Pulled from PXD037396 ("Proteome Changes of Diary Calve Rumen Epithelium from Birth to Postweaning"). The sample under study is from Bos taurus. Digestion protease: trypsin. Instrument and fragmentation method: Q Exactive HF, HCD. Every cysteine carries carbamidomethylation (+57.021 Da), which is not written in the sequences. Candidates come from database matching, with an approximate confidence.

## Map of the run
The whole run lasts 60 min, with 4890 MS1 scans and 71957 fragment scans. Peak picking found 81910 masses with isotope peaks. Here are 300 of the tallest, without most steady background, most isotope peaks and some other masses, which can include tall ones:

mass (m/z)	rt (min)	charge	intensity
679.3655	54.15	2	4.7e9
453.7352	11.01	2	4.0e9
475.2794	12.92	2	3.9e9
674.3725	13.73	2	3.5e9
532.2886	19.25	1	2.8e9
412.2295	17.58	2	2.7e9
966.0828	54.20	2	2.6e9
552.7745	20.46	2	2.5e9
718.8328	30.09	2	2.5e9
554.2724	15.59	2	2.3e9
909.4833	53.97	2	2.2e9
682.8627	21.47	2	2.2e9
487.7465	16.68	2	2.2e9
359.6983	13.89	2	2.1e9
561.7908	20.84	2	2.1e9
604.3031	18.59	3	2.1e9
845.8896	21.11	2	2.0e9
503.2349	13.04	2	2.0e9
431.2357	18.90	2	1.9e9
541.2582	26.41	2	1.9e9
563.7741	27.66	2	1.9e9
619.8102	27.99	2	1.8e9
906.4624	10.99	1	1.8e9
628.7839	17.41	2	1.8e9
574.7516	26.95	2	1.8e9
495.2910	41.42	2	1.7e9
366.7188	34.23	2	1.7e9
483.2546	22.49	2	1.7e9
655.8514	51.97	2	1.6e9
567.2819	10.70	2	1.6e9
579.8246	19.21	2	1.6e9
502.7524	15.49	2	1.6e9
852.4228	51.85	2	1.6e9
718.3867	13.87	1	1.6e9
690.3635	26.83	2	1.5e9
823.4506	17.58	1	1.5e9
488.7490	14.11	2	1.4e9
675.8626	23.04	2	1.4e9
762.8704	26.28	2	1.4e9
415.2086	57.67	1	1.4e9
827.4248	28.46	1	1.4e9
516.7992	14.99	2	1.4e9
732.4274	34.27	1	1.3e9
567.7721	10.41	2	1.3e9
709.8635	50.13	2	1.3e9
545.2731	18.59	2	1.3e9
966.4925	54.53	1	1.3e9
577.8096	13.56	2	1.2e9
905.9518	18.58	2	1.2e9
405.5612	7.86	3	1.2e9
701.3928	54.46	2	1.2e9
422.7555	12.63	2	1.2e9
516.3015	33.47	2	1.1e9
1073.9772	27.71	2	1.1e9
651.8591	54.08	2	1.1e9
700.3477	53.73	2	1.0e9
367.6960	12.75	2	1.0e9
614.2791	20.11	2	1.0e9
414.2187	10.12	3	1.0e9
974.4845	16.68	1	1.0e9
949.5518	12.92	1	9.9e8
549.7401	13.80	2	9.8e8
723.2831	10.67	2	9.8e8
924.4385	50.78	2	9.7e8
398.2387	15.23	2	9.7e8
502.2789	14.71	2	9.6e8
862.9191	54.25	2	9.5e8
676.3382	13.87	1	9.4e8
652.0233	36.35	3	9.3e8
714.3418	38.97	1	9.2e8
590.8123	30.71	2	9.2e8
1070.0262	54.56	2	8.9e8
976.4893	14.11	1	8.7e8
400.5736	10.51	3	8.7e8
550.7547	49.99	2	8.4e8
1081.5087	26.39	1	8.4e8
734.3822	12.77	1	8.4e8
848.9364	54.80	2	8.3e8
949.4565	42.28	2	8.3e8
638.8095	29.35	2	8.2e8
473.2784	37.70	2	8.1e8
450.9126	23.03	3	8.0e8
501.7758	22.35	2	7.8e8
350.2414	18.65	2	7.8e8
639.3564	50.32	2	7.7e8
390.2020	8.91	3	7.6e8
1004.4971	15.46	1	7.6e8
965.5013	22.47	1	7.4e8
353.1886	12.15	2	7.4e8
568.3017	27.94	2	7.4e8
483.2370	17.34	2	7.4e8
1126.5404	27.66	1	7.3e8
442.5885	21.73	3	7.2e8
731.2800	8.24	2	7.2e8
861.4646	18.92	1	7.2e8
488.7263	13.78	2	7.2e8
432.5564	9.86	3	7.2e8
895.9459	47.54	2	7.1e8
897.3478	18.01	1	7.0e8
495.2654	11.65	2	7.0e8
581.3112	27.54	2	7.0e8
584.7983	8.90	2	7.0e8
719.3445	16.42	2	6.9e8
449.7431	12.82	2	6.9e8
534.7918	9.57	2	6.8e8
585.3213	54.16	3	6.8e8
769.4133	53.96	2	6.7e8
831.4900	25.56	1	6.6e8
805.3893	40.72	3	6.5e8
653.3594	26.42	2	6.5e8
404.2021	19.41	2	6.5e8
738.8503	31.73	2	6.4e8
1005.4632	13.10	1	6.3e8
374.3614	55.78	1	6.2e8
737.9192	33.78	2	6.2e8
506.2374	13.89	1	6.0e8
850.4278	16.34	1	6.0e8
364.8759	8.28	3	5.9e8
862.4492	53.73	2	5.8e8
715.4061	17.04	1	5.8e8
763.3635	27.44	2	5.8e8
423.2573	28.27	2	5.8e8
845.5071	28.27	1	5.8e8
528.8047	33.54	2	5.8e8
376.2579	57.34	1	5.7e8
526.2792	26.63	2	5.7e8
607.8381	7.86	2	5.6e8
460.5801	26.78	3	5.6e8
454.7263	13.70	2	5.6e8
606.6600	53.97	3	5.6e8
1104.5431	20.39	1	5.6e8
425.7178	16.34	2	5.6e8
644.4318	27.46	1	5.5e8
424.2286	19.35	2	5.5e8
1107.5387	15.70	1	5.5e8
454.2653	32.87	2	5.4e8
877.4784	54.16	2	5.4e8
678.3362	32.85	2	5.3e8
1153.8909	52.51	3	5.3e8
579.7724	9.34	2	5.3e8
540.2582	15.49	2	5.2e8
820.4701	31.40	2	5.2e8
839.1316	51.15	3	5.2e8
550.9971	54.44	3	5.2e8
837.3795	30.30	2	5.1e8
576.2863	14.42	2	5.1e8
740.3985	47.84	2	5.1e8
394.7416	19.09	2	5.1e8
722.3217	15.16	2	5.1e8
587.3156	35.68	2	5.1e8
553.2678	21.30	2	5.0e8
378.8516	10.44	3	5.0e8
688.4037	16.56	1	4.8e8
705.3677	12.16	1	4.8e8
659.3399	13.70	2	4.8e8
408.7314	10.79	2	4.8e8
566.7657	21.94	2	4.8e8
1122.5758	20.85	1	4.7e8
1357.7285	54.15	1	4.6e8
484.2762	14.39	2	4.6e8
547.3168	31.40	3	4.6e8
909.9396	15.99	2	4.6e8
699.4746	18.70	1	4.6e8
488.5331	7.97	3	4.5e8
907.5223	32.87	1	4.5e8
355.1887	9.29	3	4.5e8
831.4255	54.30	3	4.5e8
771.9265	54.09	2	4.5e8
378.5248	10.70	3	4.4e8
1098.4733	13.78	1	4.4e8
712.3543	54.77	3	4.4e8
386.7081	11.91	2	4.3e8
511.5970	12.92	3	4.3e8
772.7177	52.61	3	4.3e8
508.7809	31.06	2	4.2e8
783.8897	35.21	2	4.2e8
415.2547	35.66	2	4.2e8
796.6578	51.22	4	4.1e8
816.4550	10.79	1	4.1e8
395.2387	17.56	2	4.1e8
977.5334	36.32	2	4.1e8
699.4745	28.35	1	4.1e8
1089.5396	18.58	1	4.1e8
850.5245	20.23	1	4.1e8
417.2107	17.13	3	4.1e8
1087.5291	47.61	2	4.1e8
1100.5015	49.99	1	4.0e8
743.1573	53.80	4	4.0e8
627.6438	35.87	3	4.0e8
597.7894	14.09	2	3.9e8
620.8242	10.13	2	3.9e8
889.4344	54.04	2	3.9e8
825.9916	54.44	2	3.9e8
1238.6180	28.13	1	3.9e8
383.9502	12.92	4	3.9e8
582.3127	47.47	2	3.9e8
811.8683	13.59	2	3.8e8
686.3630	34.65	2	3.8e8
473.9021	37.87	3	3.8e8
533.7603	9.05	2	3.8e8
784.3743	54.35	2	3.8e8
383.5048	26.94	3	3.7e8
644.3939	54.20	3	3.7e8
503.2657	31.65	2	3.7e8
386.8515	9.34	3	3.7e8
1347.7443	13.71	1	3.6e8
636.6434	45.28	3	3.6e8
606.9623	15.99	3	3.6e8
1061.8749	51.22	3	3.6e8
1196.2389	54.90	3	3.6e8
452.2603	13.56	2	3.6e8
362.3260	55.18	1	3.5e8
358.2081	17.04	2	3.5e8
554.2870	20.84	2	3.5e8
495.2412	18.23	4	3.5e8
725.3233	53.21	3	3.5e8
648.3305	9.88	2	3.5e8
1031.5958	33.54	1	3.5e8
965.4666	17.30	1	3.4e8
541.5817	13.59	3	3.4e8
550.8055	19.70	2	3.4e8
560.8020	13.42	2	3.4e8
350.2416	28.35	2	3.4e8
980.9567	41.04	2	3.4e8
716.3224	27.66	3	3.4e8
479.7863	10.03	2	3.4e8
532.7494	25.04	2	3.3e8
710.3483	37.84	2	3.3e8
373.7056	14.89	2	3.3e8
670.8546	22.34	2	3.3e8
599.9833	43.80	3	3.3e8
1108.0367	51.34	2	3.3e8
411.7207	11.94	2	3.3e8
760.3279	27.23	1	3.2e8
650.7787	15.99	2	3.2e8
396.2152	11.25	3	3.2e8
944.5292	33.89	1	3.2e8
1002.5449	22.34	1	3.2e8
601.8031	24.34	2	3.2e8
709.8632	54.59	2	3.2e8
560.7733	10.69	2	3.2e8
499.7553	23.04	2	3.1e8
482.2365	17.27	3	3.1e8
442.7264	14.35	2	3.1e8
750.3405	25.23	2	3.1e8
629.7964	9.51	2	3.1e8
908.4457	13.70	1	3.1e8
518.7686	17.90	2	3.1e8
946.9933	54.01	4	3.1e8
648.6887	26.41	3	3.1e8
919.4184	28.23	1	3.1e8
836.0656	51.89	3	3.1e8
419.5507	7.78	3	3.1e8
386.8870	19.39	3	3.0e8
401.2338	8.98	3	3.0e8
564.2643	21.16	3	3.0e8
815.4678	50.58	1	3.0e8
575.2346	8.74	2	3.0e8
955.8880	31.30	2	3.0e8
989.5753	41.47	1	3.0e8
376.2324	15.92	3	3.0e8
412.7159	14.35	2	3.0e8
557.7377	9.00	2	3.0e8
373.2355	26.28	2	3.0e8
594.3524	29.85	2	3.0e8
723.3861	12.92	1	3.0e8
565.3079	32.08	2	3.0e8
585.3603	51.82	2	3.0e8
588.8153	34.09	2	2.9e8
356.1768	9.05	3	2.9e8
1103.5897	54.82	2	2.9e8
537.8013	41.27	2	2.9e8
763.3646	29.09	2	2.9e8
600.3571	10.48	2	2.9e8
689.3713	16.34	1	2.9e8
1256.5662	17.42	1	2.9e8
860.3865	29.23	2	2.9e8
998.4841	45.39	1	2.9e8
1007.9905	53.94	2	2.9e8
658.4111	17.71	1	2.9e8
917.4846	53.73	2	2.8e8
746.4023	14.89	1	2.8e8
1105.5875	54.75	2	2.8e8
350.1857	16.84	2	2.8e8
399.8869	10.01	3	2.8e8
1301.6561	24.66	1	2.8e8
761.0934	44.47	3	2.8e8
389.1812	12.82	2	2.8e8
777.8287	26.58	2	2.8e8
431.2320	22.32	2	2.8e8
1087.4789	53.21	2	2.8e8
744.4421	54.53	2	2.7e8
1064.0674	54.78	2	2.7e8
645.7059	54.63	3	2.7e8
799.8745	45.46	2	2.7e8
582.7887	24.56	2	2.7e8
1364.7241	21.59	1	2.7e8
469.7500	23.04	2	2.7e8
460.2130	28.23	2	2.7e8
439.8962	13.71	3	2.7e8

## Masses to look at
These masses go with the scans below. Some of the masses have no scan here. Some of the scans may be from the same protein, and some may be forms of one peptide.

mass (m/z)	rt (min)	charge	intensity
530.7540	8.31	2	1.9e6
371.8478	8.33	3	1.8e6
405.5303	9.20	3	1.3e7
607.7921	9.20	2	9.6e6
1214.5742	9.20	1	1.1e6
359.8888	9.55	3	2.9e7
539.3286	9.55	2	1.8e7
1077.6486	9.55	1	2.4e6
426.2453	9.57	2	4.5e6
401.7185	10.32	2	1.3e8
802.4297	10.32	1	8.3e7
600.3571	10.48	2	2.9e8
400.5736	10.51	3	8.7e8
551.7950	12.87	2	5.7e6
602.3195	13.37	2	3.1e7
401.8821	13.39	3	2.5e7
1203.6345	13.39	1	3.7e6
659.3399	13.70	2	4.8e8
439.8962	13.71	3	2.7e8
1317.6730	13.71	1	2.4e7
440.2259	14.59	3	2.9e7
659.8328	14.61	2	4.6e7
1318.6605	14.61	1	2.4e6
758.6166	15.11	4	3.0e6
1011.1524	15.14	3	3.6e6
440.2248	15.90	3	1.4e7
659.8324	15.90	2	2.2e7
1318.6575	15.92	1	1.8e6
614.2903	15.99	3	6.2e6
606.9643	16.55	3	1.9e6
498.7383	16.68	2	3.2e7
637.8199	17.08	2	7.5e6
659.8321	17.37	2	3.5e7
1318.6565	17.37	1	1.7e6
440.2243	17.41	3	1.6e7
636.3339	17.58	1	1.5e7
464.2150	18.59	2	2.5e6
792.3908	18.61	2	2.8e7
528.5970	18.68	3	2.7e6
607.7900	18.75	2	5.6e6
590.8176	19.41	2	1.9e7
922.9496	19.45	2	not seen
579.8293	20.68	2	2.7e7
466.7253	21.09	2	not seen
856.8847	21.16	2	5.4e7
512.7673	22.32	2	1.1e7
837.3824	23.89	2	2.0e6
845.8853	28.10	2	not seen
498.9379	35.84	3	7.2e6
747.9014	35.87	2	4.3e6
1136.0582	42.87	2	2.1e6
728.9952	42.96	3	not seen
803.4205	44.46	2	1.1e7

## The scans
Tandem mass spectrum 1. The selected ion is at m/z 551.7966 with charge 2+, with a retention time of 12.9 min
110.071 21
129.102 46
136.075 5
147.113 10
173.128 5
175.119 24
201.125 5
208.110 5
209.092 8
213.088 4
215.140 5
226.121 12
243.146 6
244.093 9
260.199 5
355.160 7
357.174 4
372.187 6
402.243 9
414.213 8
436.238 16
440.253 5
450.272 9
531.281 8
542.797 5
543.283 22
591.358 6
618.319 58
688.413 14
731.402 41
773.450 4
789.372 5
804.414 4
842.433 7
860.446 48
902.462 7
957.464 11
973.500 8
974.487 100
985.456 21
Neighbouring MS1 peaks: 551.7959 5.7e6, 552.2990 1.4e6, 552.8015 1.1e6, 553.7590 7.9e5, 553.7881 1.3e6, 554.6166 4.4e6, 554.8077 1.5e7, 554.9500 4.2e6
Possible sequences: {"KNEISELNR": "99%"}
From: KRT4 protein (KRT4, A4IFP2)
Assignments:
175.119  y1
402.243  y3
618.319  y5
731.402  y6
860.446  y7
974.487  y8
243.146  b2
372.187  b3
842.433  y7-H2O
957.464  y8-NH3
226.121  b2-NH3
355.160  b3-NH3
543.283  parent-NH3++
173.128  IS-CO internal
201.125  IS internal
244.093  NE internal
357.174  NEI internal

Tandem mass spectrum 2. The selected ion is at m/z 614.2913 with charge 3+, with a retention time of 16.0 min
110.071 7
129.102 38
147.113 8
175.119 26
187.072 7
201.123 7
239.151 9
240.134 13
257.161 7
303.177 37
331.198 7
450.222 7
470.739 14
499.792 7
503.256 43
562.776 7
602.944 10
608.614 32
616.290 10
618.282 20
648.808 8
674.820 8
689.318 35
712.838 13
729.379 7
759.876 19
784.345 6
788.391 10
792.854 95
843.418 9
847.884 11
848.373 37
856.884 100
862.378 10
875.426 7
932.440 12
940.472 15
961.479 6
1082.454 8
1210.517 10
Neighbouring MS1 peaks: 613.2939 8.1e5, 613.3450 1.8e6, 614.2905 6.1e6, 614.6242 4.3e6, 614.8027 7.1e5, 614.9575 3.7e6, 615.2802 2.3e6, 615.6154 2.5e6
Possible sequences: not identified

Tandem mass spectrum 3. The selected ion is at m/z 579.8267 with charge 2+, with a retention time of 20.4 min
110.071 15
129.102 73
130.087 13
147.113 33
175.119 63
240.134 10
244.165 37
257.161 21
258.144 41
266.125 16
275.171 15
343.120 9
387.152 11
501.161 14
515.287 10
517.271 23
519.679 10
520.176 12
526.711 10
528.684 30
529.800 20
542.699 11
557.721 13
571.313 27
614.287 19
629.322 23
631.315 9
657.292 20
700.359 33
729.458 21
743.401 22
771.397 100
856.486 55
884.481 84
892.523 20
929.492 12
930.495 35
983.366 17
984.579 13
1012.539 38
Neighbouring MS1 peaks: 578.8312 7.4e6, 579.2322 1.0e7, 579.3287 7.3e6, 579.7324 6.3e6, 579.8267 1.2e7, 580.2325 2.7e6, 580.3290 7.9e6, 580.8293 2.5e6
Possible sequences: {"RTELEAALQK": "99%"}
From: KRT4 protein (KRT4, A4IFP2)
Assignments:
147.113  y1
275.171  y2
629.322  b5
700.359  b6
771.397  b7
884.481  b8
1012.539  b9
129.102  y1-H2O
130.087  y1-NH3
257.161  y2-H2O
258.144  y2-NH3
743.401  a7
856.486  a8
571.313  parent-NH3++

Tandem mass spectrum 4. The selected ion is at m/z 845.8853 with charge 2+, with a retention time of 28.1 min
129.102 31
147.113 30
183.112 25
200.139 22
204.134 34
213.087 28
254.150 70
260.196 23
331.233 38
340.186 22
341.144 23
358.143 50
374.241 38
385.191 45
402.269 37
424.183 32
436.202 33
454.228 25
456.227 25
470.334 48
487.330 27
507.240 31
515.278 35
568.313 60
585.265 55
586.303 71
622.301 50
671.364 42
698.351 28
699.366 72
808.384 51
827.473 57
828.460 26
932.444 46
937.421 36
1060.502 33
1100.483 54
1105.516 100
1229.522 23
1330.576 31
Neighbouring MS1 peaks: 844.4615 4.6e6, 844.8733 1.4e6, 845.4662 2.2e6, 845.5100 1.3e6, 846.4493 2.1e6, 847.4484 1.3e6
Possible sequences: {"QCQTLQGSVADAEQR": "60%", "other": "40%"}
From: KRT4 protein (KRT4, A4IFP2), if the peptide is right
Assignments:
932.444  y9
1060.502  y10
Probably co-isolated: ETQTEYEWSVDSSK (2+, m/z 844.87): y1 147.113, y4 436.202, y6 622.301, y7 808.384, y8 937.421, y9 1100.483, y11 1330.576

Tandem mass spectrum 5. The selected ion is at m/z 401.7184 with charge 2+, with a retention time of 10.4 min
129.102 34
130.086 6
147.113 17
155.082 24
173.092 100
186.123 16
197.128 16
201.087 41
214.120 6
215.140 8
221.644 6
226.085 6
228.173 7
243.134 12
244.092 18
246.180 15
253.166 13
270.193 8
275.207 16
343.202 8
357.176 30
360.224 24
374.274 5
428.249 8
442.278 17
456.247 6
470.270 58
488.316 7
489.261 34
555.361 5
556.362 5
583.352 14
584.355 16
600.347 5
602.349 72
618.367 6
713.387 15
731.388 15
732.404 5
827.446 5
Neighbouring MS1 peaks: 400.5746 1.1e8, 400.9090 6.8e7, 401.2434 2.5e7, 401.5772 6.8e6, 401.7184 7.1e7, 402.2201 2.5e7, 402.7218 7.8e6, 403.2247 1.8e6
Possible sequences: {"AEIENVK": "99%"}
From: KRT4 protein (KRT4, A4IFP2)
Assignments:
147.113  y1
246.180  y2
360.224  y3
489.261  y4
602.349  y5
731.388  y6
201.087  b2
129.102  y1-H2O
130.086  y1-NH3
713.387  y6-H2O
173.092  a2
215.140  EI-CO internal
243.134  EI internal
244.092  EN internal
357.176  IEN internal
456.247  IENV internal

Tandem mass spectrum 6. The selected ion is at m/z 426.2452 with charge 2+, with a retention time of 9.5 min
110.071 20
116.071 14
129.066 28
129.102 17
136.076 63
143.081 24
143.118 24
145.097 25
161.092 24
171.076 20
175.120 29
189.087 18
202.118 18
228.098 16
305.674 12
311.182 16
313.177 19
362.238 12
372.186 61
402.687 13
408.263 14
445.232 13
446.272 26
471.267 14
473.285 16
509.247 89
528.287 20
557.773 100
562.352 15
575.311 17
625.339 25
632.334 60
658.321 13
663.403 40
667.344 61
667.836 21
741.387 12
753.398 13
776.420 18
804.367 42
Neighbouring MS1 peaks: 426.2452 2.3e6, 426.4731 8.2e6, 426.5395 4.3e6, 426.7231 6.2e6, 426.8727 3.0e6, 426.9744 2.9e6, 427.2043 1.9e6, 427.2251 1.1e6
Possible sequences: {"STTTVSKK": "50%", "other": "50%"}
From: KRT4 protein (KRT4, A4IFP2), if the peptide is right
Assignments:
362.238  y3
562.352  y5
663.403  y6
189.087  b2
129.102  y1-H2O
171.076  b2-H2O
161.092  a2

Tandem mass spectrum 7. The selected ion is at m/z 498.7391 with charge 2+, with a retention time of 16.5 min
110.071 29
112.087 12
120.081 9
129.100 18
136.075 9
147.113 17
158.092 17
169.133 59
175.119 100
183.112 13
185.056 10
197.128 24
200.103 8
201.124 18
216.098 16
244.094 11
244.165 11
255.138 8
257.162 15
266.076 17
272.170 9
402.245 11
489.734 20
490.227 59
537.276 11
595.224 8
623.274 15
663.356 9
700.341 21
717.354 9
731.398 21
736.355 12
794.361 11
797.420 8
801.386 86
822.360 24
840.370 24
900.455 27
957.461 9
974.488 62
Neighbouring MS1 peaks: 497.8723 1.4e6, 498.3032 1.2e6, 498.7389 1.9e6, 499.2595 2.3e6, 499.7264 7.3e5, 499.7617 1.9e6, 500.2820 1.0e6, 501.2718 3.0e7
Possible sequences: unknown

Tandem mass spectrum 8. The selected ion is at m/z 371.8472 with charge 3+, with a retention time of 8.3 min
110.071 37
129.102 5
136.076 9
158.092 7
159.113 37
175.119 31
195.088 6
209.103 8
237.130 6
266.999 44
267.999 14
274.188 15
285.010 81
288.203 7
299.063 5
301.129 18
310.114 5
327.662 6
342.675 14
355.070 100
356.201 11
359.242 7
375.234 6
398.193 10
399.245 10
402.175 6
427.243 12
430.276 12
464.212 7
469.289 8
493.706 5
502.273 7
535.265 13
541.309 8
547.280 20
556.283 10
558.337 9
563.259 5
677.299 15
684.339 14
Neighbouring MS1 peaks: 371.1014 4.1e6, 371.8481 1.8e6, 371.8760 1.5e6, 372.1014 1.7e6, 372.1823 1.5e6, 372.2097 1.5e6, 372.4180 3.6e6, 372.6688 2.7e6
Possible sequences: {"SVDQHGDSLR": "99%"}
From: KRT4 protein (KRT4, A4IFP2)
Assignments:
175.119  y1
288.203  y2
375.234  y3
547.280  y5
684.339  y6
342.675  y6++
464.212  y8++
158.092  y1-NH3
398.193  y7-NH3++
159.113  a2
310.114  HGD internal
110.071  imm. H

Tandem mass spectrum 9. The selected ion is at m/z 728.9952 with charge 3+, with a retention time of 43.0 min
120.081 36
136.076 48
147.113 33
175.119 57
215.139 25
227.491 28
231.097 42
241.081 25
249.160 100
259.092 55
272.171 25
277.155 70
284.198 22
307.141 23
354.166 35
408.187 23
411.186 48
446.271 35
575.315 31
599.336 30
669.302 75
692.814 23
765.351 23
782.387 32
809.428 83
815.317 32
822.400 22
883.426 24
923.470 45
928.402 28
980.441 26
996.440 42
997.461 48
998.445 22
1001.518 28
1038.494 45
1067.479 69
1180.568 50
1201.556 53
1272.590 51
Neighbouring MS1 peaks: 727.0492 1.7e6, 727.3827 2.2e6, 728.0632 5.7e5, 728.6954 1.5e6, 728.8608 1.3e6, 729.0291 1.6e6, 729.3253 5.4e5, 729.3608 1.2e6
Possible sequences: unidentified
Several fragments fit a peptide of similar m/z: EELGLIEQAYDNPHEALSR (3+, m/z 728.69): y1 175.119, b2 259.092, y4 446.271, y5 575.315, y7 809.428, y8 923.470, y9 1038.494, y10 1201.556, y11 1272.590

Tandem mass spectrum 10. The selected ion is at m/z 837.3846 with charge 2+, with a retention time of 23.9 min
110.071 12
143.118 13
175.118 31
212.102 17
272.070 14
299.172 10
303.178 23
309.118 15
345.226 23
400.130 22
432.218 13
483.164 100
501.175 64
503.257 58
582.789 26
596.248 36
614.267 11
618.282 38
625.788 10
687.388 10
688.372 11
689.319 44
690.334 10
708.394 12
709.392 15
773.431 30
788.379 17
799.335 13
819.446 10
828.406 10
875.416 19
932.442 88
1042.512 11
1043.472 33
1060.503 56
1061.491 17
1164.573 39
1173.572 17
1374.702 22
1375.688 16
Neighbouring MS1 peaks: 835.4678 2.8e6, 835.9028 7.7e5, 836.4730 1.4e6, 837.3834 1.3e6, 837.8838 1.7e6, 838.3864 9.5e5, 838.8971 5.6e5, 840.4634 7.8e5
Possible sequences: {"[Gln->pyro-Glu]-QCQTLQGSVADAEQR": "99%"}
From: KRT4 protein (KRT4, A4IFP2)
Assignments:
175.118  y1
303.178  y2
432.218  y3
503.257  y4
618.282  y5
689.319  y6
788.379  y7
875.416  y8
932.442  y9
1060.503  y10
1173.572  y11
272.070  b2
400.130  b3
501.175  b4
614.267  b5
799.335  b7
1043.472  y10-NH3
483.164  b4-H2O
596.248  b5-H2O
299.172  LQG internal

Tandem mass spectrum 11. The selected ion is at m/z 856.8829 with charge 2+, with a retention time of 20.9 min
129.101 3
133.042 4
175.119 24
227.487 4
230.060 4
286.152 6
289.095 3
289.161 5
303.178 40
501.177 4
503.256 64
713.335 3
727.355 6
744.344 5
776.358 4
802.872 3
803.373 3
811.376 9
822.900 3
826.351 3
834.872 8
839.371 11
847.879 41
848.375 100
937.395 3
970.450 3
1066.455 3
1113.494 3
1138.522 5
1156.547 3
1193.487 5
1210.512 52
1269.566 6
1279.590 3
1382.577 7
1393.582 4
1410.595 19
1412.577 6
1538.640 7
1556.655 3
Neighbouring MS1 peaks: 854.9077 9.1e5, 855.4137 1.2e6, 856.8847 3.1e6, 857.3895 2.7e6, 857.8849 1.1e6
Possible sequences: no peptide assigned

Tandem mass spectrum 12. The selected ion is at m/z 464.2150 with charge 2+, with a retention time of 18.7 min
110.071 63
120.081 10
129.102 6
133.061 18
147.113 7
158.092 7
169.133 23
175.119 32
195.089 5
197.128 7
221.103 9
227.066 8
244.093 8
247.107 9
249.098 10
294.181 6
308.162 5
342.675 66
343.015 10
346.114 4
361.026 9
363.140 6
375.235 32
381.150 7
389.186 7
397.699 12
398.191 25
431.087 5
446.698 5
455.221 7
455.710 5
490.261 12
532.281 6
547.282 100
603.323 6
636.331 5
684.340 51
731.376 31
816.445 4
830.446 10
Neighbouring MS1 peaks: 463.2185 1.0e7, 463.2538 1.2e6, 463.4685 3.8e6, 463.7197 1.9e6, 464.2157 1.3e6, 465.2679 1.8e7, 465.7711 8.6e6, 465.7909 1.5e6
Compared with scan 8, the neutral mass is about 186.10 Da lighter. Recurring here: that scan's y1, y3, y5, y6 and y6++.
Possible sequences: {"DQHGDSLR": "99%"}
From: KRT4 protein (KRT4, A4IFP2)
Assignments:
175.119  y1
375.235  y3
490.261  y4
547.282  y5
684.340  y6
342.675  y6++
244.093  b2
381.150  b3
158.092  y1-NH3
397.699  y7-H2O++
398.191  y7-NH3++
227.066  b2-NH3
363.140  b3-H2O
195.089  HG internal
110.071  imm. H

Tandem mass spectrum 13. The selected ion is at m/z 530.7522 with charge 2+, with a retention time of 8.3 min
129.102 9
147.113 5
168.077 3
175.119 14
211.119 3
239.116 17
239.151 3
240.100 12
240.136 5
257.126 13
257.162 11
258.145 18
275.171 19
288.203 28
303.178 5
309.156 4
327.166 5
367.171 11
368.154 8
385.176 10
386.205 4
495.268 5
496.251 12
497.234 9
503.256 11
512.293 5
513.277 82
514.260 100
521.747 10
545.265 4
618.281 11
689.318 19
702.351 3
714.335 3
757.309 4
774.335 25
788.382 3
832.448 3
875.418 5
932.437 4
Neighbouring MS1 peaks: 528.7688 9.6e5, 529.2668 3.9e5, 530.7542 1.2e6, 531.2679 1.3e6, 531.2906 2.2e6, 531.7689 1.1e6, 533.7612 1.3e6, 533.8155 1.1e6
Against scan 10, the neutral mass is about 613.26 Da lighter. Recurring here: scan 10's y1, y2, y4, y5, y6, y7, y8 and y9.
Possible sequences: {"QGSVADAEQR": "99%"}
From: KRT4 protein (KRT4, A4IFP2)
Assignments:
175.119  y1
303.178  y2
503.256  y4
618.281  y5
689.318  y6
788.382  y7
875.418  y8
932.437  y9
168.077  b2-H2O
521.747  parent-H2O++

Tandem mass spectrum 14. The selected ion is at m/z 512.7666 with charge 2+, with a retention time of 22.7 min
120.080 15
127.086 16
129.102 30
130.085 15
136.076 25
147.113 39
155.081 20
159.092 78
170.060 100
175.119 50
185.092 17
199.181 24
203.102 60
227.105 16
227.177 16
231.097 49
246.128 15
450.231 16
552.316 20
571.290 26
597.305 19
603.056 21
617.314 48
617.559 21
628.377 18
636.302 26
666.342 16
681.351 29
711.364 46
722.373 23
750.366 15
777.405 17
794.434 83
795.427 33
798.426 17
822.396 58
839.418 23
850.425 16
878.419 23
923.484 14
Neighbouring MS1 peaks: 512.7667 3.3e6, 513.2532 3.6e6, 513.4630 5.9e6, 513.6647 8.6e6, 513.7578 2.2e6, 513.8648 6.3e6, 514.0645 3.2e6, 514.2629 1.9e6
Compared with scan 3, the neutral mass is about 134.12 Da lighter. Recurring here: scan 3's y1. Shifted by that mass: that scan's b8 to 750.366 (b7 here), b9 to 878.419 (b8 here).
Possible sequences: {"TELEAALQK and a sodium ion in place of a proton (+21.982 Da), position not fixed by the fragments": "90%"}
From: KRT4 protein (KRT4, A4IFP2)
Assignments:
147.113  y1
681.351  y6
794.434  y7
923.484  y8
231.097  b2
750.366  b7
878.419  b8
129.102  y1-H2O
130.085  y1-NH3
777.405  y7-NH3
203.102  a2
850.425  a8

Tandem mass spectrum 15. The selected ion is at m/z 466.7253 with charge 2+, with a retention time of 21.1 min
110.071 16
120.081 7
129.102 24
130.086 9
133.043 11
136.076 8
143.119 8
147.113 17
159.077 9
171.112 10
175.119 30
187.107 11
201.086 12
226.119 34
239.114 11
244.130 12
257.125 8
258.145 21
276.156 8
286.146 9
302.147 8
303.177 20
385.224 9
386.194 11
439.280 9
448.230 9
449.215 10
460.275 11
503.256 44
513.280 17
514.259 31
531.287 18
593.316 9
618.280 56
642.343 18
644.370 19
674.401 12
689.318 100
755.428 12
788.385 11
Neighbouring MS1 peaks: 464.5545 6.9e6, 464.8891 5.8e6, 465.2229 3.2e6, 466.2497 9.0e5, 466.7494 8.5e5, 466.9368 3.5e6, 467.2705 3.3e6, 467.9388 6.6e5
Against scan 13, this peptide measures about 128.05 Da lighter. Shared peaks include that scan's y1, y2, y4, y5, y6 and y7.
Possible sequences: {"GSVADAEQR": "99%"}
From: KRT4 protein (KRT4, A4IFP2)
Assignments:
175.119  y1
303.177  y2
503.256  y4
618.280  y5
689.318  y6
788.385  y7
244.130  b3
286.146  y2-NH3
226.119  b3-H2O
143.119  VA-CO internal
171.112  VA internal
187.107  SV internal
201.086  AE internal
258.145  SVA internal

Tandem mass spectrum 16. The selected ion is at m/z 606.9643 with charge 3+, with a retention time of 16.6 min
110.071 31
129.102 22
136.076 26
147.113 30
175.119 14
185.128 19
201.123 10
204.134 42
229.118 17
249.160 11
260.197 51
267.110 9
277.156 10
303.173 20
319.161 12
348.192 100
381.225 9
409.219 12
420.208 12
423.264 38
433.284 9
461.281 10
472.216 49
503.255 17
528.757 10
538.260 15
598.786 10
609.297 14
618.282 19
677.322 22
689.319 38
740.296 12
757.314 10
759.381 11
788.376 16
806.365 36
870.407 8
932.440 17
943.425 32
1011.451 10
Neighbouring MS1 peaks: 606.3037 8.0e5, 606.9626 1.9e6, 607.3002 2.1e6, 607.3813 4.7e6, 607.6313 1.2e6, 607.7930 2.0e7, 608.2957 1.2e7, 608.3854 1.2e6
Compared with scan 13, the neutral mass is about 758.38 Da heavier. The peaks in common include scan 13's y1, y2, y4, y5, y6 and y9.
Possible sequences: {"KQCQTLQGSVADAEQR": "99%"}
From: KRT4 protein (KRT4, A4IFP2)
Assignments:
175.119  y1
303.173  y2
503.255  y4
618.282  y5
689.319  y6
932.440  y9
759.381  b6
870.407  b7-NH3

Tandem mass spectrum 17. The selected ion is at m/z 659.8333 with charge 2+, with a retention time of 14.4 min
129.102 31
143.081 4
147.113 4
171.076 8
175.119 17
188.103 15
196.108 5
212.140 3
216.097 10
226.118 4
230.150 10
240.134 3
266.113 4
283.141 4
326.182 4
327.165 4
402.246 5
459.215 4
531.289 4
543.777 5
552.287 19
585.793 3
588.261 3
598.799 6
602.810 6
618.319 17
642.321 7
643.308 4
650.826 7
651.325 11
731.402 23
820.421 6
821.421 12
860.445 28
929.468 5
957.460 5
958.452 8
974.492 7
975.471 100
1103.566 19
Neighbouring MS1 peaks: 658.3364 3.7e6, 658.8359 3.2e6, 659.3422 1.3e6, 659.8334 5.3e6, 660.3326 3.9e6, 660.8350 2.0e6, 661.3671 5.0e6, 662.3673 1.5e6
Against scan 1, this peptide measures about 216.07 Da heavier. Shared peaks include that scan's y1, y3, y5, y6 and y7. Shifted by that mass: that scan's b2 to 459.215 (b4 here), b3 to 588.261 (b5 here).
Possible sequences: {"NTKN[Deamidated]EISELNR": "99%"}
From: KRT4 protein (KRT4, A4IFP2)
Assignments:
175.119  y1
402.246  y3
531.289  y4
618.319  y5
731.402  y6
860.445  y7
975.471  y8
1103.566  y9
552.287  y9++
602.810  y10++
216.097  b2
459.215  b4
588.261  b5
957.460  y8-H2O
958.452  y8-NH3
543.777  y9-NH3++
326.182  b3-H2O
327.165  b3-NH3
188.103  a2
650.826  parent-H2O++
651.325  parent-NH3++
212.140  TK-H2O internal
230.150  TK internal

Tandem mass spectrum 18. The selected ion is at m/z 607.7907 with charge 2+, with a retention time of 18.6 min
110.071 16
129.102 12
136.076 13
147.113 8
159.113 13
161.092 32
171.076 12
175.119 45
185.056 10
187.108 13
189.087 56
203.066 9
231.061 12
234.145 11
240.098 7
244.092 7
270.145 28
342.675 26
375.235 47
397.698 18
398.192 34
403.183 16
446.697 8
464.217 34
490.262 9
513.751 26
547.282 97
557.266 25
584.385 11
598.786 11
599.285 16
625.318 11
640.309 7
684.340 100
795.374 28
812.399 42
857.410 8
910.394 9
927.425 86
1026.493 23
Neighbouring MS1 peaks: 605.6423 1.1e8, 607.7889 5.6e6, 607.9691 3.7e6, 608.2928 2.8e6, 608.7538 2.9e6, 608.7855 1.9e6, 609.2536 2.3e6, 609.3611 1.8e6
Compared with scan 8, the neutral mass is about 101.05 Da heavier. Shared peaks include that scan's y1, y3, y5, y6, y6++ and y8++.
Possible sequences: {"TSVDQHGDSLR": "99%"}
From: KRT4 protein (KRT4, A4IFP2)
Assignments:
175.119  y1
375.235  y3
490.262  y4
547.282  y5
684.340  y6
342.675  y6++
812.399  y7
927.425  y8
464.217  y8++
1026.493  y9
513.751  y9++
557.266  y10++
189.087  b2
403.183  b4
795.374  y7-NH3
397.698  y7-H2O++
398.192  y7-NH3++
910.394  y8-NH3
171.076  b2-H2O
270.145  b3-H2O
161.092  a2
598.786  parent-H2O++
159.113  SV-CO internal
185.056  DS-H2O internal
187.108  SV internal
203.066  DS internal
244.092  DQ internal
110.071  imm. H
599.285  parent-H2O++ iso1

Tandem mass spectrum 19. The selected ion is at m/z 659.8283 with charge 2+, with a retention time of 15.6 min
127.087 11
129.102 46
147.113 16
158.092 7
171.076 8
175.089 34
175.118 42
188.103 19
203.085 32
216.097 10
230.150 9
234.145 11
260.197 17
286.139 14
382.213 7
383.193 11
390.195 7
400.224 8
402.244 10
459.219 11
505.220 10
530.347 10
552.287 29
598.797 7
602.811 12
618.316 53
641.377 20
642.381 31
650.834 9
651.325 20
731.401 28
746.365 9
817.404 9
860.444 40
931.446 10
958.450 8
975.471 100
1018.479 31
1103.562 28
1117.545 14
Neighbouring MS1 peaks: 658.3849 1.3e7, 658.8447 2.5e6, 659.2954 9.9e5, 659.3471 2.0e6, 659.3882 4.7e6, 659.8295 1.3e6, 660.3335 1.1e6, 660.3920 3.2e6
Same precursor as scan 17. Shared peaks include that scan's y3, y5, y6, y7, y8, y9, y9++ and y10++.
Possible sequences: {"NTKN[Deamidated]EISELNR": "99%"}
From: KRT4 protein (KRT4, A4IFP2)
Assignments:
175.118  y1
402.244  y3
618.316  y5
731.401  y6
860.444  y7
975.471  y8
1103.562  y9
552.287  y9++
602.811  y10++
216.097  b2
459.219  b4
158.092  y1-NH3
958.450  y8-NH3
188.103  a2
230.150  TK internal

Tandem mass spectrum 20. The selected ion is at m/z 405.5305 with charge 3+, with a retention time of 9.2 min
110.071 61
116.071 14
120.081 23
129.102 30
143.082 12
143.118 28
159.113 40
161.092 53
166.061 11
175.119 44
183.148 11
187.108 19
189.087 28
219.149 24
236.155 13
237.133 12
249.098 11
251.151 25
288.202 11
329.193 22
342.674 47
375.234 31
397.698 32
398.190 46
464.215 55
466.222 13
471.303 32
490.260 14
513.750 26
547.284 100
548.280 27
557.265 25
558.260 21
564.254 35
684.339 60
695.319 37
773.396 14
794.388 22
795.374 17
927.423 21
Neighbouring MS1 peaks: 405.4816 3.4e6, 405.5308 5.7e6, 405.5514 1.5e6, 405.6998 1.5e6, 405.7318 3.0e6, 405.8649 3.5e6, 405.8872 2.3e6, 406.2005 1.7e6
The same neutral mass as scan 18, in a different charge state, but 9 min earlier. Recurring here: that scan's y4, y5, y6, y6++, y8, y8++, y9++ and y10++.
Possible sequences: {"TSVDQHGDSLR": "99%"}
From: KRT4 protein (KRT4, A4IFP2)
Assignments:
175.119  y1
288.202  y2
375.234  y3
490.260  y4
547.284  y5
684.339  y6
342.674  y6++
927.423  y8
464.215  y8++
513.750  y9++
557.265  y10++
189.087  b2
794.388  y7-H2O
795.374  y7-NH3
397.698  y7-H2O++
398.190  y7-NH3++
161.092  a2
159.113  SV-CO internal
187.108  SV internal
110.071  imm. H

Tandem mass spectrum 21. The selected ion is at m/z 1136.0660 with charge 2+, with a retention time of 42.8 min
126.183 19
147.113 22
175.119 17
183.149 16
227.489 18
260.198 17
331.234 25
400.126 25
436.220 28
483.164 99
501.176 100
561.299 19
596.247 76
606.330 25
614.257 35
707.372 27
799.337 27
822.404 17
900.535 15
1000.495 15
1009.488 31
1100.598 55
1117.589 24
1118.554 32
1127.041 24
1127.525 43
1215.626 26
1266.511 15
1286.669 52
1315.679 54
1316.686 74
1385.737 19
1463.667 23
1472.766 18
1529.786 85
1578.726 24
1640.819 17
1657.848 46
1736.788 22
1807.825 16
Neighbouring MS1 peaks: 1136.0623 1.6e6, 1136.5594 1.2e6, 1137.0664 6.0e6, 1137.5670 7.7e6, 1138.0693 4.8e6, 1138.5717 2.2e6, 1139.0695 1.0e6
Relative to scan 10, the neutral mass is about 597.36 Da heavier. The peaks in common include scan 10's b3, b4, b5 and b7. Moved by the same mass: that scan's y2 to 900.535 (y8 here), y4 to 1100.598 (y10 here), y5 to 1215.626 (y11 here), y6 to 1286.669 (y12 here), y7 to 1385.737 (y13 here).
Possible sequences: {"[Gln->pyro-Glu]-QCQTLQGSVADAEQRGEVALK": "90%"}
From: KRT4 protein (KRT4, A4IFP2)
Assignments:
147.113  y1
260.198  y2
331.234  y3
900.535  y8
1100.598  y10
1215.626  y11
1286.669  y12
1385.737  y13
1472.766  y14
1529.786  y15
1657.848  y16
400.126  b3
501.176  b4
614.257  b5
799.337  b7
1640.819  y16-NH3
483.164  b4-H2O
596.247  b5-H2O
1127.041  parent-H2O++
1127.525  parent-NH3++

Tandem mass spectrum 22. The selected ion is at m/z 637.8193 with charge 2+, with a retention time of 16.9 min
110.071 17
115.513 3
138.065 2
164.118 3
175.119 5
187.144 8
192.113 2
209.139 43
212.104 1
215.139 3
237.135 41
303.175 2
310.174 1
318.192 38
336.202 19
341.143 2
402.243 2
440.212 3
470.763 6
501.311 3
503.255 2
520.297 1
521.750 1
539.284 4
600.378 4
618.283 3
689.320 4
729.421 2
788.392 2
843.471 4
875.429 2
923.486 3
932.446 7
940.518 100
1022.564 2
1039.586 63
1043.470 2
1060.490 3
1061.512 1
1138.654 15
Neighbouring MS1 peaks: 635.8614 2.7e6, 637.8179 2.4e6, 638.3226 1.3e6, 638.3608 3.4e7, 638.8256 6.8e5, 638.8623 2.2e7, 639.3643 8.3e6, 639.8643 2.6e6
Against scan 13, the neutral mass is about 214.13 Da heavier. The peaks in common include scan 13's y1, y2, y4, y5, y6, y7, y8 and y9.
Possible sequences: {"TLQGSVADAEQR": "90%"}
From: KRT4 protein (KRT4, A4IFP2)
Assignments:
175.119  y1
303.175  y2
503.255  y4
618.283  y5
689.320  y6
788.392  y7
875.429  y8
932.446  y9
1060.490  y10
215.139  b2
1043.470  y10-NH3
521.750  y10-H2O++
187.144  a2

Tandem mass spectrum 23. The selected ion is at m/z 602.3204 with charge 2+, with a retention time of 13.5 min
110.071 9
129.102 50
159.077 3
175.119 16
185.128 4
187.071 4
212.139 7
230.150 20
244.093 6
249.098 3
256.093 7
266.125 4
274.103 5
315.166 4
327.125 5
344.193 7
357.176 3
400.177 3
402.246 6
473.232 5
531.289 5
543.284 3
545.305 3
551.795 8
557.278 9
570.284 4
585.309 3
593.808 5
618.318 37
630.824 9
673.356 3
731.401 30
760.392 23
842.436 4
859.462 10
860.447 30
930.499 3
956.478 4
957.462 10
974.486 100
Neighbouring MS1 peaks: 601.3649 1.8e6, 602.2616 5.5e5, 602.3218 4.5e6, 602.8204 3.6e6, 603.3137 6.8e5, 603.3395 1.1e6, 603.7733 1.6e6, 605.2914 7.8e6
Compared with scan 1, this peptide measures about 101.05 Da heavier. Shared peaks include that scan's y1, y3, y5, y6, y7 and y8. Shifted by that mass: scan 1's b2 to 344.193 (b3 here), b3 to 473.232 (b4 here).
Possible sequences: {"TKNEISELNR": "99%"}
From: KRT4 protein (KRT4, A4IFP2)
Assignments:
175.119  y1
402.246  y3
531.289  y4
618.318  y5
731.401  y6
860.447  y7
974.486  y8
551.795  y9++
230.150  b2
344.193  b3
473.232  b4
673.356  b6
842.436  y7-H2O
956.478  y8-H2O
957.462  y8-NH3
543.284  y9-NH3++
212.139  b2-H2O
593.808  parent-NH3++
244.093  NE internal
357.176  NEI internal

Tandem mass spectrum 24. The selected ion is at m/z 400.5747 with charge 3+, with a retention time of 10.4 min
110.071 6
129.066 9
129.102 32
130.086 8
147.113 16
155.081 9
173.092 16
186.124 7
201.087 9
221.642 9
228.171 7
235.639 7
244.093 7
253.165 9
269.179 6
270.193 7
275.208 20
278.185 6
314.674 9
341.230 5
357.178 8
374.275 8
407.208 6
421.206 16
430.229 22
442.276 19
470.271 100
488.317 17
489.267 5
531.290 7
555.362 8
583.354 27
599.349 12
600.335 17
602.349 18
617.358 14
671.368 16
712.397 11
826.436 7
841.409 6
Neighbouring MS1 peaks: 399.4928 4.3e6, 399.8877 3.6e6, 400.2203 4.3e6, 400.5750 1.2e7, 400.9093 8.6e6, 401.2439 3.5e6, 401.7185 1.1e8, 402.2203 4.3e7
Possible sequences: {"LRAEIENVKK": "99%"}
From: KRT4 protein (KRT4, A4IFP2)
Assignments:
147.113  y1
275.208  y2
374.275  y3
488.317  y4
617.358  y5
270.193  b2
341.230  b3
470.271  b4
235.639  b4++
583.354  b5
712.397  b6
826.436  b7
129.102  y1-H2O
130.086  y1-NH3
599.349  y5-H2O
600.335  y5-NH3
253.165  b2-NH3
442.276  a4
555.362  a5
173.092  AE-CO internal
201.087  AE internal
228.171  VK internal
244.093  EN internal
357.178  IEN internal

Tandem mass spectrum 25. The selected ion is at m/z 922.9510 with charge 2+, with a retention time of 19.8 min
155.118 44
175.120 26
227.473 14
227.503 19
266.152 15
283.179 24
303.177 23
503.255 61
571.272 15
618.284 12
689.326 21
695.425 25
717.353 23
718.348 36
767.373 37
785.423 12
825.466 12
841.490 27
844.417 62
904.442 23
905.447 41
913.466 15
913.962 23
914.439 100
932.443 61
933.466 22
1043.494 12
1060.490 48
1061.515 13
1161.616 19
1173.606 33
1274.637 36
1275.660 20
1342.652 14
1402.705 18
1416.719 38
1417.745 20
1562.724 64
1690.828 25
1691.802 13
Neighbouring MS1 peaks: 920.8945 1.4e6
Relative to scan 16, this peptide measures about 26.02 Da heavier. The peaks in common include that scan's y1, y2, y4, y5, y6 and y9.
Possible sequences: {"[Delta:H(2)C(2)]-KQCQTLQGSVADAEQR": "90%"}
From: KRT4 protein (KRT4, A4IFP2)
Assignments:
175.120  y1
303.177  y2
503.255  y4
618.284  y5
689.326  y6
932.443  y9
1060.490  y10
1173.606  y11
1274.637  y12
1402.705  y13
1562.724  y14
155.118  b1
283.179  b2
571.272  b4
913.466  b7
1342.652  b12
1043.494  y10-NH3
266.152  b2-NH3
767.373  b6-H2O
913.962  parent-H2O++
914.439  parent-NH3++

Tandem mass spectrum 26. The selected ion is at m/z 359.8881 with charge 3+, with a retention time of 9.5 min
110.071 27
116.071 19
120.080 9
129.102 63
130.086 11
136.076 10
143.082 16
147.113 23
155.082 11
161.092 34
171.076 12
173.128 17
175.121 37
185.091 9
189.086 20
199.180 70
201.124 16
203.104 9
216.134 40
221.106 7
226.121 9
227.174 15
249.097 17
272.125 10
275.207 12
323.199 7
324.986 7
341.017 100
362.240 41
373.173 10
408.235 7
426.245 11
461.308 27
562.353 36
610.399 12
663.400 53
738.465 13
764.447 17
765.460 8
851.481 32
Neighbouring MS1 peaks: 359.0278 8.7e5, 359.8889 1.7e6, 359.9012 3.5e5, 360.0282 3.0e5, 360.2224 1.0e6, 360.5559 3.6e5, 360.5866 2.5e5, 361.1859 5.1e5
Possible sequences: {"IISTTTVSKK": "99%"}
From: KRT4 protein (KRT4, A4IFP2)
Assignments:
147.113  y1
275.207  y2
362.240  y3
461.308  y4
562.353  y5
663.400  y6
764.447  y7
851.481  y8
426.245  y8++
227.174  b2
129.102  y1-H2O
130.086  y1-NH3
323.199  y6-H2O++
199.180  a2

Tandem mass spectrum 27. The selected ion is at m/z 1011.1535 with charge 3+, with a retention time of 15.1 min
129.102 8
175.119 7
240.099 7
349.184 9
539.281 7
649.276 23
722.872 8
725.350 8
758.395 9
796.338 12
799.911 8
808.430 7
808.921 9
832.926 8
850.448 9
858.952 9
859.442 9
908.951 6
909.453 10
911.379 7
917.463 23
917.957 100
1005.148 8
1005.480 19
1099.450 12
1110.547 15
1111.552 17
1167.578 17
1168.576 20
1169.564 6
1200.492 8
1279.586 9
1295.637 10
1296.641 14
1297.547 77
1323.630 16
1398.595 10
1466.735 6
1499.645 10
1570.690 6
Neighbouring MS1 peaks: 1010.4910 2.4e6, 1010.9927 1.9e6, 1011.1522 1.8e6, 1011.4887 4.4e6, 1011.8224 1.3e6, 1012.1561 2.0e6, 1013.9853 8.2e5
Possible sequences: {"QEKPAERPVETPVATTPTSTDSTSGDSSR": "90%"}
From: UV excision repair protein RAD23 homolog B (RAD23B, Q29RK4)
Assignments:
175.119  y1
349.184  y3
796.338  y8
911.379  y9
1099.450  y11
1200.492  y12
1297.547  y13
649.276  y13++
1398.595  y14
1499.645  y15
1570.690  y16
1323.630  y26++
240.099  b2-H2O
722.872  b13-NH3++
758.395  b14-NH3++
808.430  b15-H2O++
808.921  b15-NH3++
858.952  b16-H2O++
859.442  b16-NH3++
1005.148  parent-H2O+++
1005.480  parent-NH3+++

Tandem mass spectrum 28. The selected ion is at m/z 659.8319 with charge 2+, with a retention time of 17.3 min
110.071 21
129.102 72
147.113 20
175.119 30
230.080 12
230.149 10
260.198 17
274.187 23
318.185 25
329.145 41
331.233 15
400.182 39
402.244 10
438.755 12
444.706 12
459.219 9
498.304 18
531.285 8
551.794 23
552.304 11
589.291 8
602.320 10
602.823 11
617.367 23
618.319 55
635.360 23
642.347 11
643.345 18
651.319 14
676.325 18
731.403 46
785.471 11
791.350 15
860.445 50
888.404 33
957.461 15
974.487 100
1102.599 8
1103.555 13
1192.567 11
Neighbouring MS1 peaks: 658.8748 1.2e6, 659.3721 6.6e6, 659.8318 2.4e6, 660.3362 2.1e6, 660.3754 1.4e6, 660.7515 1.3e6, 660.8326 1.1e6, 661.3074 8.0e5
Same precursor as scan 17, but 3 min later. A modification may sit on another residue here, which would move the fragments between the two sites. Shared peaks include scan 17's b4, y1, y3, y4, y5, y6 and y7.
Possible sequences: {"N[Deamidated]TKNEISELNR": "99%"}
From: KRT4 protein (KRT4, A4IFP2)
Assignments:
175.119  y1
402.244  y3
531.285  y4
618.319  y5
731.403  y6
860.445  y7
974.487  y8
551.794  y9++
602.320  y10++
459.219  b4
957.461  y8-NH3
651.319  parent-NH3++
230.149  TK internal
602.823  y10++ iso1

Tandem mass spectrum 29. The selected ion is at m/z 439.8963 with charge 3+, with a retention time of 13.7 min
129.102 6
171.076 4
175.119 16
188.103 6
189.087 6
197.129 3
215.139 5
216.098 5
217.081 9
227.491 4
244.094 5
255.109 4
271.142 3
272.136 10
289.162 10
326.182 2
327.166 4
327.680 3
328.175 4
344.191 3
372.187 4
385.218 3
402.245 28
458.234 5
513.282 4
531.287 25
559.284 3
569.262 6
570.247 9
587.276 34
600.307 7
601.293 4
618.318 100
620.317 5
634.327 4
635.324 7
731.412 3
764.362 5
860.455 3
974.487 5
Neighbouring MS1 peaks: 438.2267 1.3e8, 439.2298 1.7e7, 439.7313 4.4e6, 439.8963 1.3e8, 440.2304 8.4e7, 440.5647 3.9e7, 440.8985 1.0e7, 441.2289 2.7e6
Relative to scan 19, the neutral mass is about 0.97 Da lighter. The peaks in common include scan 19's b2, y1, y3, y5, y6 and y7. Moved by the same mass: scan 19's b4 to 458.234, y8 to 974.487.
Possible sequences: {"NTKNEISELNR": "99%"}
From: KRT4 protein (KRT4, A4IFP2)
Assignments:
175.119  y1
289.162  y2
402.245  y3
531.287  y4
618.318  y5
731.412  y6
860.455  y7
974.487  y8
216.098  b2
344.191  b3
458.234  b4
587.276  b5
272.136  y2-NH3
385.218  y3-NH3
513.282  y4-H2O
600.307  y5-H2O
601.293  y5-NH3
326.182  b3-H2O
327.166  b3-NH3
569.262  b5-H2O
570.247  b5-NH3
188.103  a2
559.284  a5
189.087  SE-CO internal
217.081  SE internal
244.094  NE internal
372.187  KNE internal

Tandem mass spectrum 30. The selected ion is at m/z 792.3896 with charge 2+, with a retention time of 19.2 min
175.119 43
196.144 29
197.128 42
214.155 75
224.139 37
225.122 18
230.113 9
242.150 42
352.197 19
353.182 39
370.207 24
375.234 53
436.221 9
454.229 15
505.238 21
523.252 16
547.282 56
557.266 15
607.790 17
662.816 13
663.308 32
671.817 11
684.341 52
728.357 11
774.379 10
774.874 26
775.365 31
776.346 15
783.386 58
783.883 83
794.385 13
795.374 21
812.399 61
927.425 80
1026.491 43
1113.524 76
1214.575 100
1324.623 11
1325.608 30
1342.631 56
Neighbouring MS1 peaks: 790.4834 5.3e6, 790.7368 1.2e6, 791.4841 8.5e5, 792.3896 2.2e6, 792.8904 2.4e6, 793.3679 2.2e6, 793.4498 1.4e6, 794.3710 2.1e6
Compared with scan 20, the neutral mass is about 369.19 Da heavier. The peaks in common include scan 20's y1, y3, y5, y6, y8 and y10++.
Possible sequences: {"QLQTSVDQHGDSLR": "99%"}
From: KRT4 protein (KRT4, A4IFP2)
Assignments:
175.119  y1
375.234  y3
547.282  y5
684.341  y6
812.399  y7
927.425  y8
1026.491  y9
1113.524  y10
557.266  y10++
1214.575  y11
607.790  y11++
1342.631  y12
671.817  y12++
728.357  y13++
242.150  b2
370.207  b3
794.385  y7-H2O
795.374  y7-NH3
505.238  y9-NH3++
1324.623  y12-H2O
1325.608  y12-NH3
662.816  y12-H2O++
663.308  y12-NH3++
224.139  b2-H2O
225.122  b2-NH3
352.197  b3-H2O
353.182  b3-NH3
454.229  b4-NH3
214.155  a2
783.386  parent-H2O++
783.883  parent-NH3++
230.113  QT internal

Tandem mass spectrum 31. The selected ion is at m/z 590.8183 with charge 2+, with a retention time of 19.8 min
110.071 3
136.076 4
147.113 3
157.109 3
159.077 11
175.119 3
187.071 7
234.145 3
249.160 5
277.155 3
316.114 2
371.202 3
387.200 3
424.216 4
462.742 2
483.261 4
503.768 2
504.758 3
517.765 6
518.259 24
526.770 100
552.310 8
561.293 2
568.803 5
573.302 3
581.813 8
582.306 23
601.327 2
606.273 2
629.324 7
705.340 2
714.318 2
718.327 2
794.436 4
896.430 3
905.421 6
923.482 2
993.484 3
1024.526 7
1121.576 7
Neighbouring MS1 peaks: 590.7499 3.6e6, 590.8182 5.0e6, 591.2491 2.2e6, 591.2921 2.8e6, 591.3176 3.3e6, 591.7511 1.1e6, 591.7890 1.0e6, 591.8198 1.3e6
Possible sequences: unknown

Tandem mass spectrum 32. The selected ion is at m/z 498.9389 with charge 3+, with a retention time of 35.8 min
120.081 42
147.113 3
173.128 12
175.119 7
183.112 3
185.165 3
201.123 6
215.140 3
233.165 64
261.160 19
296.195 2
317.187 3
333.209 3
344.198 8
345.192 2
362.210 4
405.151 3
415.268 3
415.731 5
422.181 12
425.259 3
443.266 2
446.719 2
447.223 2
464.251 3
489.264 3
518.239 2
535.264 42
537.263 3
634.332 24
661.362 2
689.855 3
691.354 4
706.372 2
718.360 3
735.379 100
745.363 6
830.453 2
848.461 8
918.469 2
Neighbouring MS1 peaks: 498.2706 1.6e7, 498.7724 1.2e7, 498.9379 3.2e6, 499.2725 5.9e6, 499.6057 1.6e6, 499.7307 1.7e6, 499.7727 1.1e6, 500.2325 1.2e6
Possible sequences: {"VLREYQELMSVK": "90%"}
From: KRT4 protein (KRT4, A4IFP2)
Assignments:
147.113  y1
333.209  y3
464.251  y4
706.372  y6
661.362  b5
918.469  b7
447.223  y4-NH3
689.855  y11-NH3++
185.165  a2
Probably co-isolated: FLTVLCSR (2+, m/z 498.27): y1 175.119, b2 261.160, y3 422.181, y4 535.264, y5 634.332, y6 735.379, y7 848.461

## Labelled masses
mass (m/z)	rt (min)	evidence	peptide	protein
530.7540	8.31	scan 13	QGSVADAEQR	KRT4
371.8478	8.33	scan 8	SVDQHGDSLR	KRT4
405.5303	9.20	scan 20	TSVDQHGDSLR	KRT4
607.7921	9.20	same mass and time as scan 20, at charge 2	TSVDQHGDSLR	KRT4
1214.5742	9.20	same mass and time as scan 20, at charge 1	TSVDQHGDSLR	KRT4
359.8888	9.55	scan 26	IISTTTVSKK	KRT4
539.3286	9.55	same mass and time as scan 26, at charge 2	IISTTTVSKK	KRT4
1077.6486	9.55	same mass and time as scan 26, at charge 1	IISTTTVSKK	KRT4
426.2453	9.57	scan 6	STTTVSKK (only a guess)	KRT4, if the peptide is right
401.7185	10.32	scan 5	AEIENVK	KRT4
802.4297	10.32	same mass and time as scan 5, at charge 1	AEIENVK	KRT4
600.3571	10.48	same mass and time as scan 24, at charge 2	LRAEIENVKK	KRT4
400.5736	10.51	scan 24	LRAEIENVKK	KRT4
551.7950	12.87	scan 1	KNEISELNR	KRT4
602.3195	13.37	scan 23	TKNEISELNR	KRT4
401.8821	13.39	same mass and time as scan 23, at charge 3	TKNEISELNR	KRT4
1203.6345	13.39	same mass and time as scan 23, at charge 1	TKNEISELNR	KRT4
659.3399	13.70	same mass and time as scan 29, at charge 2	NTKNEISELNR	KRT4
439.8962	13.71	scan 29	NTKNEISELNR	KRT4
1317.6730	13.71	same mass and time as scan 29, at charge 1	NTKNEISELNR	KRT4
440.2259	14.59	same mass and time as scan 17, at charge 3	NTKN[Deamidated]EISELNR	KRT4
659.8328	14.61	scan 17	NTKN[Deamidated]EISELNR	KRT4
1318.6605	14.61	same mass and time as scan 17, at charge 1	NTKN[Deamidated]EISELNR	KRT4
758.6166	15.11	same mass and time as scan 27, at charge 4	QEKPAERPVETPVATTPTSTDSTSGDSSR	RAD23B
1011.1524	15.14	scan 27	QEKPAERPVETPVATTPTSTDSTSGDSSR	RAD23B
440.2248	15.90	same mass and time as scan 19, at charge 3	NTKN[Deamidated]EISELNR	KRT4
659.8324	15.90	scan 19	NTKN[Deamidated]EISELNR	KRT4
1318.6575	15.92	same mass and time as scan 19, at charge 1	NTKN[Deamidated]EISELNR	KRT4
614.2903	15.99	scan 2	unassigned	-
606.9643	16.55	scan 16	KQCQTLQGSVADAEQR	KRT4
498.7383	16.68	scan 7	unassigned	-
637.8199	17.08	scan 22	TLQGSVADAEQR	KRT4
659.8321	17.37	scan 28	N[Deamidated]TKNEISELNR	KRT4
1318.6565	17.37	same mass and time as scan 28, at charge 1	N[Deamidated]TKNEISELNR	KRT4
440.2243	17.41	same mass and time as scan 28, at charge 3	N[Deamidated]TKNEISELNR	KRT4
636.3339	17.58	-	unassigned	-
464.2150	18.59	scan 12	DQHGDSLR	KRT4
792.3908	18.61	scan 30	QLQTSVDQHGDSLR	KRT4
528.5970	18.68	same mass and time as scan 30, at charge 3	QLQTSVDQHGDSLR	KRT4
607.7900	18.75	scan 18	TSVDQHGDSLR	KRT4
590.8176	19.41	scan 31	unassigned	-
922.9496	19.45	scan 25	[Delta:H(2)C(2)]-KQCQTLQGSVADAEQR	KRT4
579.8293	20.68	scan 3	RTELEAALQK	KRT4
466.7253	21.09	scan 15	GSVADAEQR	KRT4
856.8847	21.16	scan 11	unassigned	-
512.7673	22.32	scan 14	TELEAALQK and a sodium ion in place of a proton (+21.982 Da), position not fixed by the fragments	KRT4
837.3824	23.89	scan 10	[Gln->pyro-Glu]-QCQTLQGSVADAEQR	KRT4
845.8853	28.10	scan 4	QCQTLQGSVADAEQR (uncertain)	KRT4, if the peptide is right
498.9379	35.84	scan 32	VLREYQELMSVK	KRT4
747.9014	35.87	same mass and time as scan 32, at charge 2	VLREYQELMSVK	KRT4
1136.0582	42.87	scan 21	[Gln->pyro-Glu]-QCQTLQGSVADAEQRGEVALK	KRT4
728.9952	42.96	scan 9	unassigned	-
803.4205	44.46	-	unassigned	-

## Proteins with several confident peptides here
- Scans 1, 3, 5, 8, 10, 12, 13, 14, 15, 16, 17, 18, 19, 20, 21, 22, 23, 24, 25, 26, 28, 29, 30 and 32: 19 peptides of KRT4 protein (KRT4, A4IFP2). These scans cover residues 346-370, 375-405, 411-420, 428-439 and 537-546 of its 549 residues. Scans 4 and 6 may belong here too.